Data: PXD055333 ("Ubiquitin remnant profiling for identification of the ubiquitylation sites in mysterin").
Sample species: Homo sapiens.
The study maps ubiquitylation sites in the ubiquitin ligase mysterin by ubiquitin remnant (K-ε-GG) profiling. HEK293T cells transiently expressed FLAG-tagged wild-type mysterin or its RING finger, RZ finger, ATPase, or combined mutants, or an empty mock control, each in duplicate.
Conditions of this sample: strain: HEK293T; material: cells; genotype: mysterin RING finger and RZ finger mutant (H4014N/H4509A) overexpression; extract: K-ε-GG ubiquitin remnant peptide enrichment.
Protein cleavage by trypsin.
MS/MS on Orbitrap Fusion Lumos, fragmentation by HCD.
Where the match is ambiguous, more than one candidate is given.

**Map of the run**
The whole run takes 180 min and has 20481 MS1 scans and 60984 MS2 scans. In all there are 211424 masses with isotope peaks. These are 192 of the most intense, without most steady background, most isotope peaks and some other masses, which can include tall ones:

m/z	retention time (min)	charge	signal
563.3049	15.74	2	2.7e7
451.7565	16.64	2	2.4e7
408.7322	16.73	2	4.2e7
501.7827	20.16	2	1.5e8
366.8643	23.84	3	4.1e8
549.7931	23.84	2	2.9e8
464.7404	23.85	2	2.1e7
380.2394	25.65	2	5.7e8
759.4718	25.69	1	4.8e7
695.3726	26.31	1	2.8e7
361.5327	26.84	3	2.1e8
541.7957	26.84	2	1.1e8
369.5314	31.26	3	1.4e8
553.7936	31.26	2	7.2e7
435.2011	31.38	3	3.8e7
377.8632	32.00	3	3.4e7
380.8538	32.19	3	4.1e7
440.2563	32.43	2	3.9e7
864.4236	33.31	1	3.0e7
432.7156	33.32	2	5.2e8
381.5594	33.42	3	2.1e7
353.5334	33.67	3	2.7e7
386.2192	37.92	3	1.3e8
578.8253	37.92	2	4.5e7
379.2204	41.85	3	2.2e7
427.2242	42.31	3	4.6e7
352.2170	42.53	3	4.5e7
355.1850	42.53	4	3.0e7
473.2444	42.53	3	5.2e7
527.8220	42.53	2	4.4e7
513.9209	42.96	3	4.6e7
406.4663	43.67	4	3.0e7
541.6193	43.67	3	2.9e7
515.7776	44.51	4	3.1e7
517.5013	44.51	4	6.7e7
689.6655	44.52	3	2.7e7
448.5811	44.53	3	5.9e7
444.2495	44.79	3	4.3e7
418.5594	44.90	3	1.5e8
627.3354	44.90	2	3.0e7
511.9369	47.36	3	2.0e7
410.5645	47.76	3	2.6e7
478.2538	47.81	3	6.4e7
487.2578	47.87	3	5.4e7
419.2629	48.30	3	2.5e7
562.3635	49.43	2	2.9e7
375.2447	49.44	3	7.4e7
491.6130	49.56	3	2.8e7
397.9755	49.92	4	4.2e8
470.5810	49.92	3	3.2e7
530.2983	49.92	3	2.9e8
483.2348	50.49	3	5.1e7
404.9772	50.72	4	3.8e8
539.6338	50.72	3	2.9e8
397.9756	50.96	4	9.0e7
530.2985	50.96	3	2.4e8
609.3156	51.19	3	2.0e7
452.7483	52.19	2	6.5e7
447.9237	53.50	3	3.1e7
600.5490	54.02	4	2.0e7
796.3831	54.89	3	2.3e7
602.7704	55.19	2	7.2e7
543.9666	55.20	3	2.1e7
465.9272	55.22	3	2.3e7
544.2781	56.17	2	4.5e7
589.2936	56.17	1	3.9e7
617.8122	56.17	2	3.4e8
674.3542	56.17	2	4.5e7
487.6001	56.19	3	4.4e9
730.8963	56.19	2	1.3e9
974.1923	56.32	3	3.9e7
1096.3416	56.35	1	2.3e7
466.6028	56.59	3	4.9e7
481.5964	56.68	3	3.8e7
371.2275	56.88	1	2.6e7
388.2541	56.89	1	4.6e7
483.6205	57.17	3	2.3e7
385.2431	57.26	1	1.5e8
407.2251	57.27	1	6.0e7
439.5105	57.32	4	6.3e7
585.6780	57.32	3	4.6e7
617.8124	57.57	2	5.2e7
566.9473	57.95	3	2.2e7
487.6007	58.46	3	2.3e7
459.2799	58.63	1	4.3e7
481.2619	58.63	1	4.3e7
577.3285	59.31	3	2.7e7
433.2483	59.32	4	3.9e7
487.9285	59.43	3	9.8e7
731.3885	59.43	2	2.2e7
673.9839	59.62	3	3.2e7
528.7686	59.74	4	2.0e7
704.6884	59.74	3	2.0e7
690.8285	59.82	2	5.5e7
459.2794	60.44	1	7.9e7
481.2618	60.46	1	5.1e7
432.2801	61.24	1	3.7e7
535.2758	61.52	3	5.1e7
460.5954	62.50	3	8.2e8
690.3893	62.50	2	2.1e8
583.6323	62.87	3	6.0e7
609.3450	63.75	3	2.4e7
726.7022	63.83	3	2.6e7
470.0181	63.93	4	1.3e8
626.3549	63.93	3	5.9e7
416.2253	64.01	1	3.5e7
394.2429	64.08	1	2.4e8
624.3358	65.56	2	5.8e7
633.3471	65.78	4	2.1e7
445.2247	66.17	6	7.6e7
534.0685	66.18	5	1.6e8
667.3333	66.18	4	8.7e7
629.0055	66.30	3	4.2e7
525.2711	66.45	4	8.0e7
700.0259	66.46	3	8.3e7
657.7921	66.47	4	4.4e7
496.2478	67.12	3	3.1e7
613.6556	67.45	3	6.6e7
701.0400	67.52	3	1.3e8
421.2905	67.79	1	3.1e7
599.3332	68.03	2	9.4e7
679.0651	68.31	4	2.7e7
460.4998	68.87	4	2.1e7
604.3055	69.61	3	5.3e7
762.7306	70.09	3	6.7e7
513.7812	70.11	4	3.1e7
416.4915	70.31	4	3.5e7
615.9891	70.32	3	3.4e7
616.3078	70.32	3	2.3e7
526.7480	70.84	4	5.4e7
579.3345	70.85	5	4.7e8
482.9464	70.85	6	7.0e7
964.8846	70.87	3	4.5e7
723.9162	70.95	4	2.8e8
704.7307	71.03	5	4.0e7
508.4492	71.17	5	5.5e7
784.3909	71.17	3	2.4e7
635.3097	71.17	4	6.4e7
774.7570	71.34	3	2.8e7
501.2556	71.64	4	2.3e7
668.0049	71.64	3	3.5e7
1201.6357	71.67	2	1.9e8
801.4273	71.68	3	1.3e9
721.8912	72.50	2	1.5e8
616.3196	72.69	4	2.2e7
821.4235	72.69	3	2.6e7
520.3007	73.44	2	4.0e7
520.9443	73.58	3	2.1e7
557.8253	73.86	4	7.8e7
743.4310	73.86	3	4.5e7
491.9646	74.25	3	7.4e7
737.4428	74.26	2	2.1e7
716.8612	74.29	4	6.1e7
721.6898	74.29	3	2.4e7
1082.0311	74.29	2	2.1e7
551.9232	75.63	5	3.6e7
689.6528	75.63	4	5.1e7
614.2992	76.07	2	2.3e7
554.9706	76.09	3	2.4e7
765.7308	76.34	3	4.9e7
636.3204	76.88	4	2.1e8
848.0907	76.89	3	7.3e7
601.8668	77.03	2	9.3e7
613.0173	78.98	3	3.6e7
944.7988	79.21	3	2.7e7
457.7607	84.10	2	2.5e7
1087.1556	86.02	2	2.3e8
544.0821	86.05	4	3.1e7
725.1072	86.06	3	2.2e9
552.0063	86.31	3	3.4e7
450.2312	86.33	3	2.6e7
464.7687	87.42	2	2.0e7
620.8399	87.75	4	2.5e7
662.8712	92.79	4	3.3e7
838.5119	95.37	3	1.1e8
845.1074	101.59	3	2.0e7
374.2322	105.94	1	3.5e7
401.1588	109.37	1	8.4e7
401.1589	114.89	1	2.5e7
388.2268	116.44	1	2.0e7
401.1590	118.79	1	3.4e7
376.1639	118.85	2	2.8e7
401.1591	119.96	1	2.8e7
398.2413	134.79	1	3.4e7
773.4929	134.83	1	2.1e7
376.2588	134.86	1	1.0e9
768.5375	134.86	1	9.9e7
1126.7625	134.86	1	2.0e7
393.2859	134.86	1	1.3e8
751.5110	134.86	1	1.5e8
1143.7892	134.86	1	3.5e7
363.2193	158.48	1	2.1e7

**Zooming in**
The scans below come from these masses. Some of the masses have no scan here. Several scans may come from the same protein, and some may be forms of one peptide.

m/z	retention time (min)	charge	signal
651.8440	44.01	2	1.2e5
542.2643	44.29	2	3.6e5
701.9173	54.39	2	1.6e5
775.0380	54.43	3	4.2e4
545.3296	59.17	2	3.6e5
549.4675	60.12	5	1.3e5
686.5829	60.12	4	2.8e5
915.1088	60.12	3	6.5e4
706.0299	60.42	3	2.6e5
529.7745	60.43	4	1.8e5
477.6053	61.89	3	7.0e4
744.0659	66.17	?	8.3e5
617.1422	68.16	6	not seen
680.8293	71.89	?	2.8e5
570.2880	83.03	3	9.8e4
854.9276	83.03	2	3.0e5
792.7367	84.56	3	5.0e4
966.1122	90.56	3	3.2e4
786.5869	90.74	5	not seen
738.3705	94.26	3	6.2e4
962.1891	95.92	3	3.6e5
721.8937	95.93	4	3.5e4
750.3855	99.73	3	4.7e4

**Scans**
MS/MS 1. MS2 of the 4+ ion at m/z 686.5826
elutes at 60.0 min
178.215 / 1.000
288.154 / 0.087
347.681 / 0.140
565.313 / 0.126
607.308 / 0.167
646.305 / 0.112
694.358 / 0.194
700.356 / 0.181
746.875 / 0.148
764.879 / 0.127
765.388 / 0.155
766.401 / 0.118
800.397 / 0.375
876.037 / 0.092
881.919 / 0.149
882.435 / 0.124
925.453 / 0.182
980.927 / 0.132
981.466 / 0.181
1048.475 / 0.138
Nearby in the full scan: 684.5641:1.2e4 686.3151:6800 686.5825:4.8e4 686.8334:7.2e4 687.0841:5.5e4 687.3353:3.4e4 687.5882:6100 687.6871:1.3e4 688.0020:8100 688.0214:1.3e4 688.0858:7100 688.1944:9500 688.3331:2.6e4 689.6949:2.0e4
ID: HVSIQEAESYAESVGAKHYHTSAK(+114.04)
P(correct): 55%
Close rivals: HVSIQEAESYAESVGAK(+114.04)HYHTSAK, probability 35%
The peaks do not settle the modification site.
Fragment ions, taking the likeliest candidate: 347.681 is b6²⁺, 565.313 is b5, 607.308 is y10²⁺, 694.358 is b6, 700.356 is y12²⁺, 764.879 is y13²⁺, 765.388 is b7, 800.397 is y14²⁺, 881.919 is y15²⁺, 925.453 is y16²⁺, 981.466 is b9

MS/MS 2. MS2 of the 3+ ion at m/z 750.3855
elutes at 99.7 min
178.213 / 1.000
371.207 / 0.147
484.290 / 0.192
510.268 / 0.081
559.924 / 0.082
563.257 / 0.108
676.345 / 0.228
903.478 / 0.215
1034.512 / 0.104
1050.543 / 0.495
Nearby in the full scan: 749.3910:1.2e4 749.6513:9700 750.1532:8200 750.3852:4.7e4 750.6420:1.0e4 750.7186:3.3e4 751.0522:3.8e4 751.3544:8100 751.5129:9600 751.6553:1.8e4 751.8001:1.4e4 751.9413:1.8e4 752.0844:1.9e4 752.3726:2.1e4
ID: AGK(+114.04)IPEEFNVFNLIQEMR
P(correct): 90%
Close rivals: none
Fragment ions: 371.207 is b3, 484.290 is b4, 563.257 is y4, 676.345 is y5, 903.478 is y7, 1050.543 is y8

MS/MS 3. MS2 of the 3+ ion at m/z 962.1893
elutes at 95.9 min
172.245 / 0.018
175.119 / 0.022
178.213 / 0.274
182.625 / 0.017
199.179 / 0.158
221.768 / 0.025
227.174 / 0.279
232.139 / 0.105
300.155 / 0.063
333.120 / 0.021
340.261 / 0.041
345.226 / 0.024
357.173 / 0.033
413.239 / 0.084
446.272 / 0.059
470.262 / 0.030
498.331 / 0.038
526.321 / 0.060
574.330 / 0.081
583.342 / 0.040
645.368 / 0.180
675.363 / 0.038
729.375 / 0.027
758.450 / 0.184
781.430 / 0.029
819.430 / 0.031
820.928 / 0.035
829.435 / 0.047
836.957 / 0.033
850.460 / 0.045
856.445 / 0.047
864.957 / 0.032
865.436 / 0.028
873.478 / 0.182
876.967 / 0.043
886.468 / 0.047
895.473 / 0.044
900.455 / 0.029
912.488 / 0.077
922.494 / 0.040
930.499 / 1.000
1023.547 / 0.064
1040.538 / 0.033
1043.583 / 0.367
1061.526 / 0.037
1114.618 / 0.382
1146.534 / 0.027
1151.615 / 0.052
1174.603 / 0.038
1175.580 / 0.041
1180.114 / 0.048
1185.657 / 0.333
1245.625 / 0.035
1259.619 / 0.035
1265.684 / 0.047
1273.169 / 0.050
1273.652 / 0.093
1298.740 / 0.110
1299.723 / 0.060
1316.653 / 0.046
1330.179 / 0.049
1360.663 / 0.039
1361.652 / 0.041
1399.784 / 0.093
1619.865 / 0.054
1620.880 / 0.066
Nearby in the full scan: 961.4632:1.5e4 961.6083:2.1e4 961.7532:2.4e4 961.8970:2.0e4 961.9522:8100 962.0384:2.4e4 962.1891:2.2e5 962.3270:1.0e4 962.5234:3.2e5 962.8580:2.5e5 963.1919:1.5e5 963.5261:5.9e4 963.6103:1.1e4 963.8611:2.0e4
ID: ILLGEGPTNQK(+114.04)GYTLAALGDLAQTLGR
P(correct): 99%
Close rivals: none
Fragment ions: 175.119 is y1, 199.179 is a2, 227.174 is b2, 232.139 is y2, 300.155 is LGE internal, 340.261 is b3, 345.226 is y3, 413.239 is LLGE internal, 446.272 is y4, 498.331 is a5, 526.321 is b5, 574.330 is y5, 583.342 is b6, 645.368 is y6, 758.450 is y7, 850.460 is b15²⁺, 856.445 is y8-NH3, 873.478 is y8, 876.967 is b16-H2O²⁺, 912.488 is y9-H2O, 922.494 is y17-H2O²⁺, 930.499 is y9, 1023.547 is b10, 1043.583 is y10, 1114.618 is y11, 1151.615 is y21²⁺, 1180.114 is y22²⁺, 1185.657 is y12, 1265.684 is b11, 1298.740 is y13, 1399.784 is y14, 1619.865 is y16, 1620.880 is y16+i

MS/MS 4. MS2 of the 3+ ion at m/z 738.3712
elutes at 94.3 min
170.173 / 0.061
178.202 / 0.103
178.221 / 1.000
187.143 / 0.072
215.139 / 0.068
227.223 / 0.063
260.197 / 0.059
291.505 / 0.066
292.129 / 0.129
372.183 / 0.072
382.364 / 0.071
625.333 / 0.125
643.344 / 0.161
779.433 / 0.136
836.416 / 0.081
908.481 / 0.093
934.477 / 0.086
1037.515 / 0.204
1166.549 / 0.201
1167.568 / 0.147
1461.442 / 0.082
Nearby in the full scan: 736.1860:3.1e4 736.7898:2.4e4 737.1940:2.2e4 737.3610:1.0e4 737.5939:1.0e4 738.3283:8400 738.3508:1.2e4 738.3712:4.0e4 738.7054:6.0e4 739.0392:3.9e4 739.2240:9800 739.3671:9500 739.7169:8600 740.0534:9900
ID: EK(+114.04)SAIYQLEEEYENLLK
P(correct): 99%
Close rivals: none
Fragment ions: 187.143 is y3²⁺, 260.197 is y2, 372.183 is b2, 625.333 is b5-H2O, 643.344 is b5, 779.433 is y6, 908.481 is y7, 934.477 is b7, 1037.515 is y8, 1166.549 is y9

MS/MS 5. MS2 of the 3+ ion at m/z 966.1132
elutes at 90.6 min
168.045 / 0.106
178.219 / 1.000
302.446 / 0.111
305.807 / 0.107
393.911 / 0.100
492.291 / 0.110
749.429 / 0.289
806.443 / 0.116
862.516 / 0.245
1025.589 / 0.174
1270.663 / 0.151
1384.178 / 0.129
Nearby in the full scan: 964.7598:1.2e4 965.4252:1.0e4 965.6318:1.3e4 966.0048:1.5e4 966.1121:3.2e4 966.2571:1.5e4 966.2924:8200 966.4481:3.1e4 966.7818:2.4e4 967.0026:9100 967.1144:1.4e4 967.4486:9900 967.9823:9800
ID: NYC(+57.02)SQK(+114.04)SLNEASMDEYLGSLGLFR
P(correct): 60%
Close rivals: none
Fragment ions: 492.291 is y4, 749.429 is y7, 862.516 is y8, 1025.589 is y9

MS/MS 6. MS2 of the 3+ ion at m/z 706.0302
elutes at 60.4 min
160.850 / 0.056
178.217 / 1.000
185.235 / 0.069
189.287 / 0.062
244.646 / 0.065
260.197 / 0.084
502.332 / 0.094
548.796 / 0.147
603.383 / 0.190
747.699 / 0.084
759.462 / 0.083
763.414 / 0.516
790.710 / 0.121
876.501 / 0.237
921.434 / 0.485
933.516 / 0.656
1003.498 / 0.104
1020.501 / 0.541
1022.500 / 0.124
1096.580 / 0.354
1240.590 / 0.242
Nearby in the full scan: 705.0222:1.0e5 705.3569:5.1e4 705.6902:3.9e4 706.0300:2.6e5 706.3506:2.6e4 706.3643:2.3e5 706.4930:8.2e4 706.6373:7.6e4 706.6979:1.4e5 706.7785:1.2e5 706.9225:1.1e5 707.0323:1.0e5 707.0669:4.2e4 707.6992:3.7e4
ID: KIQESYGDVYGIC(+57.02)TK(+114.04)LK
P(correct): 98%
Close rivals: none
Fragment ions: 260.197 is y2, 502.332 is y3, 548.796 is y8²⁺, 603.383 is y4, 763.414 is y5, 876.501 is y6, 921.434 is b8, 933.516 is y7, 1020.501 is b9, 1096.580 is y8, 1240.590 is b11

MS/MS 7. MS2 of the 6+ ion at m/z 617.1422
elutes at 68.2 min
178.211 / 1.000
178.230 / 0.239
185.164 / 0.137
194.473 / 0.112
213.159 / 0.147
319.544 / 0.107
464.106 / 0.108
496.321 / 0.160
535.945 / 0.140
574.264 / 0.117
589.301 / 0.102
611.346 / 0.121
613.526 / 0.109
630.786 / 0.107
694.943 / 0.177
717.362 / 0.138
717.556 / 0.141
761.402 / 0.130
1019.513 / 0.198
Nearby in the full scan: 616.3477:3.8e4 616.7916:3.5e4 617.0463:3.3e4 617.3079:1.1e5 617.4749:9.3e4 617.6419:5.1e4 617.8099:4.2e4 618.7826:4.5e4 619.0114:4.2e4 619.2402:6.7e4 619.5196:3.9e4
ID: VLQHYQESDK(+114.04)GEELGPGNVQKEVSSSFDHVIK
P(correct): 30%
Close rivals: VLQHYQESDKGEELGPGNVQK(+114.04)EVSSSFDHVIK, probability 30%
The peaks do not settle the modification site.
Fragment ions, taking the likeliest candidate: 185.164 is a2, 213.159 is b2, 496.321 is y4, 611.346 is y5, 1019.513 is y9

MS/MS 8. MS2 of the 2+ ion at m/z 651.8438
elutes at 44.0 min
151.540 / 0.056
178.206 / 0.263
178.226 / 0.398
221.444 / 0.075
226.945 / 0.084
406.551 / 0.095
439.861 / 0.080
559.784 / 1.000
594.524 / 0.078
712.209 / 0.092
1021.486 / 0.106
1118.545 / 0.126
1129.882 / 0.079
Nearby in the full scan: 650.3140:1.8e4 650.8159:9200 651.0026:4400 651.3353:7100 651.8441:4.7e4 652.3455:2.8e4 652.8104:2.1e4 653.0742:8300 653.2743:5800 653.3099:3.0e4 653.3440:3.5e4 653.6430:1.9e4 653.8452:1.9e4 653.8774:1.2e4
ID: LAPGEK(+114.04)AAFER
P(correct): 60%
Close rivals: none
Fragment ions: 559.784 is y9²⁺, 1021.486 is y8, 1118.545 is y9

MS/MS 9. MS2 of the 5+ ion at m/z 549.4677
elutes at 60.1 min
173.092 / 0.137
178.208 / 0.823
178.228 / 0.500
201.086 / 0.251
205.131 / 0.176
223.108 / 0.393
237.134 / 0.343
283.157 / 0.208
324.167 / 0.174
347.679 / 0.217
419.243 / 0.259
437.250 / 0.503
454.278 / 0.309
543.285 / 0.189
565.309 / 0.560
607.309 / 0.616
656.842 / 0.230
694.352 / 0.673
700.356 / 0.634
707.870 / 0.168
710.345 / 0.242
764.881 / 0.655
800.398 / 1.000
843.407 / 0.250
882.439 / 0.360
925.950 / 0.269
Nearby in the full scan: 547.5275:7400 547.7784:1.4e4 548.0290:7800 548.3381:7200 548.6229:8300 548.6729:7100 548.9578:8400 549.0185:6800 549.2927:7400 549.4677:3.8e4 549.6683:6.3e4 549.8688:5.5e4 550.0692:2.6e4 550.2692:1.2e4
ID: HVSIQEAESYAESVGAK(+114.04)HYHTSAK
P(correct): 95%
Close rivals: none
Fragment ions: 173.092 is EA-CO internal, 201.086 is EA internal, 237.134 is b2, 283.157 is b5²⁺, 324.167 is b3, 347.679 is b6²⁺, 419.243 is b4-H2O, 437.250 is b4, 543.285 is y5, 565.309 is b5, 607.309 is y10²⁺, 656.842 is y11²⁺, 694.352 is b6, 700.356 is y12²⁺, 764.881 is y13²⁺, 800.398 is y14²⁺, 843.407 is y7

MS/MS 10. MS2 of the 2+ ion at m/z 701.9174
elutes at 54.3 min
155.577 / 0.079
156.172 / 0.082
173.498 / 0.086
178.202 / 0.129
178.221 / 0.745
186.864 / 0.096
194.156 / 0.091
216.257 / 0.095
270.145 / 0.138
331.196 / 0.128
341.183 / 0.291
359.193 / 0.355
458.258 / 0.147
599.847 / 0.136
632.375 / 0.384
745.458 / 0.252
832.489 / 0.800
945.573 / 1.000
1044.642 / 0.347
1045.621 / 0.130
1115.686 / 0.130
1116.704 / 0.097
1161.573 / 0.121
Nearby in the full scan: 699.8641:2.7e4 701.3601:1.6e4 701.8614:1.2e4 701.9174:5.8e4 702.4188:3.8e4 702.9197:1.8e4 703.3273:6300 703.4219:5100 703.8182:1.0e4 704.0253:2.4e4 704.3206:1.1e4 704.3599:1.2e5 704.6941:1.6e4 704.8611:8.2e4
ID: VSTAVLSITAK(+114.04)AK
P(correct): 80%
Close rivals: VSTAVLSITAKAK(+114.04), probability 20%
The peaks do not settle the modification site.
Fragment ions, taking the likeliest candidate: 270.145 is b3-H2O, 331.196 is a4, 341.183 is b4-H2O, 359.193 is b4, 458.258 is b5, 632.375 is y5, 745.458 is y6, 832.489 is y7, 945.573 is y8, 1044.642 is y9, 1115.686 is y10

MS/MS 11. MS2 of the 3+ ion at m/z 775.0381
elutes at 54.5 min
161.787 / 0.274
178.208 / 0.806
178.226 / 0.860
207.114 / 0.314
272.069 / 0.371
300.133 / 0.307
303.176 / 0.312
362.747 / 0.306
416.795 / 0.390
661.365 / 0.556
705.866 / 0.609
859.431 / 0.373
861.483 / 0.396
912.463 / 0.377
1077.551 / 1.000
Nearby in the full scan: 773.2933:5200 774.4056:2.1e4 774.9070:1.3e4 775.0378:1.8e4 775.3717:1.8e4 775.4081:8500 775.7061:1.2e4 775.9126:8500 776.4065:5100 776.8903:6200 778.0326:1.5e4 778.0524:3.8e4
ID: (-17.03)-QC(+57.02)VENADLPEGEK(+114.04)KPIDQR
P(correct): 30%
Close rivals: (-17.03)-QC(+57.02)VENADLPEGEKK(+114.04)PIDQR, probability 30%
The peaks do not settle the modification site.
Fragment ions, taking the likeliest candidate: 272.069 is b2, 303.176 is y2, 705.866 is y11²⁺, 912.463 is y15²⁺

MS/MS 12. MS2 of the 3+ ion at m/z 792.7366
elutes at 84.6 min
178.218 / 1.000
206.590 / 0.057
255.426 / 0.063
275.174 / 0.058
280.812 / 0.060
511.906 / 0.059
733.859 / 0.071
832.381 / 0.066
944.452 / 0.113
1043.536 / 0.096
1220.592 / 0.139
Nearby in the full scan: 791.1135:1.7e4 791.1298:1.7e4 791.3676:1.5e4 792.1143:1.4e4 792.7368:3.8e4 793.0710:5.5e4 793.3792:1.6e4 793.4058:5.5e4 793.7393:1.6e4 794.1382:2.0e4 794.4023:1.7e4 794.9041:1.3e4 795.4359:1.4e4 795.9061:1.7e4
ID: MPGGYVPEIVISEMDIK(+114.04)QQK
P(correct): 60%
Close rivals: none
Fragment ions: 275.174 is y2, 944.452 is b9, 1043.536 is b10, 1220.592 is y9

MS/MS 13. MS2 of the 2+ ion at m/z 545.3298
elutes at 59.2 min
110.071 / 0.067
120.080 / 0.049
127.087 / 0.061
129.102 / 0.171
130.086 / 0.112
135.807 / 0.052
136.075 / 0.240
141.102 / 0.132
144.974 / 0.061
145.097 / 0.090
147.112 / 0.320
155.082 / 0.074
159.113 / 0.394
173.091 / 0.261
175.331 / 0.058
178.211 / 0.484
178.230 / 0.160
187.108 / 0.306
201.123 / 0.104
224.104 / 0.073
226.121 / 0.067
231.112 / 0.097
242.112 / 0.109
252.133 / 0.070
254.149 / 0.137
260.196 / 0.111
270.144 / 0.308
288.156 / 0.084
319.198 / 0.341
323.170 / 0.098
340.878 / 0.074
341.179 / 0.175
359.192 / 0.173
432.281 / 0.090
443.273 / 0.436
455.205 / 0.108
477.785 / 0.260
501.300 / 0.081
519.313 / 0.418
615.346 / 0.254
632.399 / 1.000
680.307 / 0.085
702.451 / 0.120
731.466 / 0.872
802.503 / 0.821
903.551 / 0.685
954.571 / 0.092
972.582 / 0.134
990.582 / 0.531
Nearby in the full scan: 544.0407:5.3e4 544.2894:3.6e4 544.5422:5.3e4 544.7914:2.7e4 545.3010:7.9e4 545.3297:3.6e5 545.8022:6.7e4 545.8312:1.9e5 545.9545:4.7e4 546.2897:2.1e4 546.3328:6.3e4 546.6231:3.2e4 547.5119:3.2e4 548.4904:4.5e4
ID: VSTAVLSITAK
P(correct): 99%
Close rivals: none
Fragment ions: 129.102 is y1-H2O, 130.086 is y1-NH3, 145.097 is TA-CO internal, 147.112 is y1, 155.082 is TA-H2O internal, 159.113 is a2, 173.091 is TA internal, 187.108 is b2, 201.123 is y2-NH3, 270.144 is b3-H2O, 288.156 is b3, 319.198 is y3, 341.179 is b4-H2O, 359.192 is b4, 432.281 is y4, 443.273 is y9-H2O²⁺, 501.300 is y5-H2O, 519.313 is y5, 632.399 is y6, 731.466 is y7, 802.503 is y8, 903.551 is y9, 990.582 is y10

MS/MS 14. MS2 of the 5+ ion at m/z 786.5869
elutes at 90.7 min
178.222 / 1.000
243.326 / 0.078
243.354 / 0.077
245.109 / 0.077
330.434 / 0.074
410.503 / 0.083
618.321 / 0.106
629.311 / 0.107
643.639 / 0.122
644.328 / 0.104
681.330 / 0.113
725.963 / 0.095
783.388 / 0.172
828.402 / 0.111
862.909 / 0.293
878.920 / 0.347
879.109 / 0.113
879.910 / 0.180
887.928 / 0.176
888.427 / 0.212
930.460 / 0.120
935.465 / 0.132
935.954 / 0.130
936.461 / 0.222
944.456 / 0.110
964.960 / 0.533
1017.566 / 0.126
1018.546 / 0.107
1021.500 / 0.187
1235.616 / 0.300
ID: MQYHALSLAMHGFSVTLLGFC(+57.02)NSKPHDELLQNNR
P(correct): 60%
Close rivals: none
Fragment ions: 618.321 is y10²⁺, 643.639 is y16³⁺, 681.330 is y17³⁺, 828.402 is b15-H2O²⁺, 862.909 is y14²⁺, 878.920 is b16-H2O²⁺, 887.928 is b16²⁺, 888.427 is b16²⁺+i, 935.465 is b17-H2O²⁺, 935.954 is b17-NH3²⁺, 936.461 is y15²⁺, 944.456 is b8, 964.960 is y16²⁺, 1021.500 is y17²⁺, 1235.616 is y10

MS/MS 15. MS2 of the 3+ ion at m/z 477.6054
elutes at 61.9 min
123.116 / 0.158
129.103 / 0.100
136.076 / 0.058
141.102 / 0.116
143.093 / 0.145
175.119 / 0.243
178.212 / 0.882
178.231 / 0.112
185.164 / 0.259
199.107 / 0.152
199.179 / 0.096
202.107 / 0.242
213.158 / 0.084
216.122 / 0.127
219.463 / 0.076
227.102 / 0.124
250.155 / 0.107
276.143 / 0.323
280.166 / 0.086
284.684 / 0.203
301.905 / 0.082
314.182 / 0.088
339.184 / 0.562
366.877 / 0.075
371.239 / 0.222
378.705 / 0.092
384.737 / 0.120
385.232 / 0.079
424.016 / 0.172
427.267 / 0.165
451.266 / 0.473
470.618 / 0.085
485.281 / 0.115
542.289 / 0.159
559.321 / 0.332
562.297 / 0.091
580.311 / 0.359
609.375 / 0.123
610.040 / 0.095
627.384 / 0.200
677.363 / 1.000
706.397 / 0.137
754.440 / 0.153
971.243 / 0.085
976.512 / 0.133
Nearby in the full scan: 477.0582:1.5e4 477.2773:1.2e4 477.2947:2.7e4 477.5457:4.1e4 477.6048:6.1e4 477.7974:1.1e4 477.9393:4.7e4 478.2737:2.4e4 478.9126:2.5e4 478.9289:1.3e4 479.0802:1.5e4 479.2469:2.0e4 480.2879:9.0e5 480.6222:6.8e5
ID: VLK(+114.04)ALDPEIYR
P(correct): 99%
Close rivals: none
Fragment ions: 136.076 is imm Y, 175.119 is y1, 185.164 is a2, 213.158 is b2, 339.184 is y5²⁺, 427.267 is LK(+114.04)A internal, 451.266 is y3, 562.297 is y4-H2O, 580.311 is y4, 677.363 is y5, 754.440 is b6, 976.512 is y8

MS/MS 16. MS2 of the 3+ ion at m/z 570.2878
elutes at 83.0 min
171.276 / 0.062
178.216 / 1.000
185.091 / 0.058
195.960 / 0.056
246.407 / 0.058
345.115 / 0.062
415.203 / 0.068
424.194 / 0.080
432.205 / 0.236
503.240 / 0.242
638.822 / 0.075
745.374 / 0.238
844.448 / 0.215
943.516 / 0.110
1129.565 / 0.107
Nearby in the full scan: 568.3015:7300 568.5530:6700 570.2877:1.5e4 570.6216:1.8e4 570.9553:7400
ID: (+42.01)-AATFFGEVVK(+114.04)APC(+57.02)R
P(correct): 99%
Close rivals: none
Fragment ions: 185.091 is b2, 415.203 is b4-H2O, 432.205 is y3, 503.240 is y4, 638.822 is y10²⁺, 745.374 is y5, 844.448 is y6, 943.516 is y7, 1129.565 is y9

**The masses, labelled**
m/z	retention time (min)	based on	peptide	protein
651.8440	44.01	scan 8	LAPGEK(+114.04)AAFER (uncertain)	ZNHIT2, if the peptide is right
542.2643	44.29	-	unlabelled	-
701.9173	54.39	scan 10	VSTAVLSITAK(+114.04)AK (site uncertain)	PSMD1
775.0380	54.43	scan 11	(-17.03)-QC(+57.02)VENADLPEGEK(+114.04)KPIDQR (only a guess)	PSMD1, if the peptide is right
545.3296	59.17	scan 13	VSTAVLSITAK	PSMD1
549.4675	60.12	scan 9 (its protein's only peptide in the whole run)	HVSIQEAESYAESVGAK(+114.04)HYHTSAK	RAB21 (rests on one peptide)
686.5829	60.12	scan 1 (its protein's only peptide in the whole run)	HVSIQEAESYAESVGAKHYHTSAK(+114.04) (site uncertain)	RAB21 (rests on one peptide)
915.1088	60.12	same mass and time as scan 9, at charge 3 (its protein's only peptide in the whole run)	HVSIQEAESYAESVGAK(+114.04)HYHTSAK	RAB21 (rests on one peptide)
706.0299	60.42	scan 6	KIQESYGDVYGIC(+57.02)TK(+114.04)LK	ATP2B1
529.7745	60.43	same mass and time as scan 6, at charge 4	KIQESYGDVYGIC(+57.02)TK(+114.04)LK	ATP2B1
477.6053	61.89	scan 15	VLK(+114.04)ALDPEIYR	ALG13
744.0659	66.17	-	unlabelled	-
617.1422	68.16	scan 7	VLQHYQESDK(+114.04)GEELGPGNVQKEVSSSFDHVIK (only a guess)	MTCH2, if the peptide is right
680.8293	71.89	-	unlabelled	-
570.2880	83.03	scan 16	(+42.01)-AATFFGEVVK(+114.04)APC(+57.02)R	PSMG1
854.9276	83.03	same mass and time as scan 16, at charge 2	(+42.01)-AATFFGEVVK(+114.04)APC(+57.02)R	PSMG1
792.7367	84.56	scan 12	MPGGYVPEIVISEMDIK(+114.04)QQK (uncertain)	ALG13, if the peptide is right
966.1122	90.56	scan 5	NYC(+57.02)SQK(+114.04)SLNEASMDEYLGSLGLFR (uncertain)	ALG13, if the peptide is right
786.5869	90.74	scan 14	MQYHALSLAMHGFSVTLLGFC(+57.02)NSKPHDELLQNNR (uncertain)	ALG1, if the peptide is right
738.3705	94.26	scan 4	EK(+114.04)SAIYQLEEEYENLLK	DSP
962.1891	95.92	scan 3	ILLGEGPTNQK(+114.04)GYTLAALGDLAQTLGR	ZNHIT2
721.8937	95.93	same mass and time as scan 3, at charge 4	ILLGEGPTNQK(+114.04)GYTLAALGDLAQTLGR	ZNHIT2
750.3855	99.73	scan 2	AGK(+114.04)IPEEFNVFNLIQEMR	PTPN12

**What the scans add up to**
- Scans 10 and 13: 2 peptides of 26S proteasome non-ATPase regulatory subunit 1 (PSMD1, Q99460). These scans cover residues 828-840 of its 953 residues. Scan 11 may belong here too.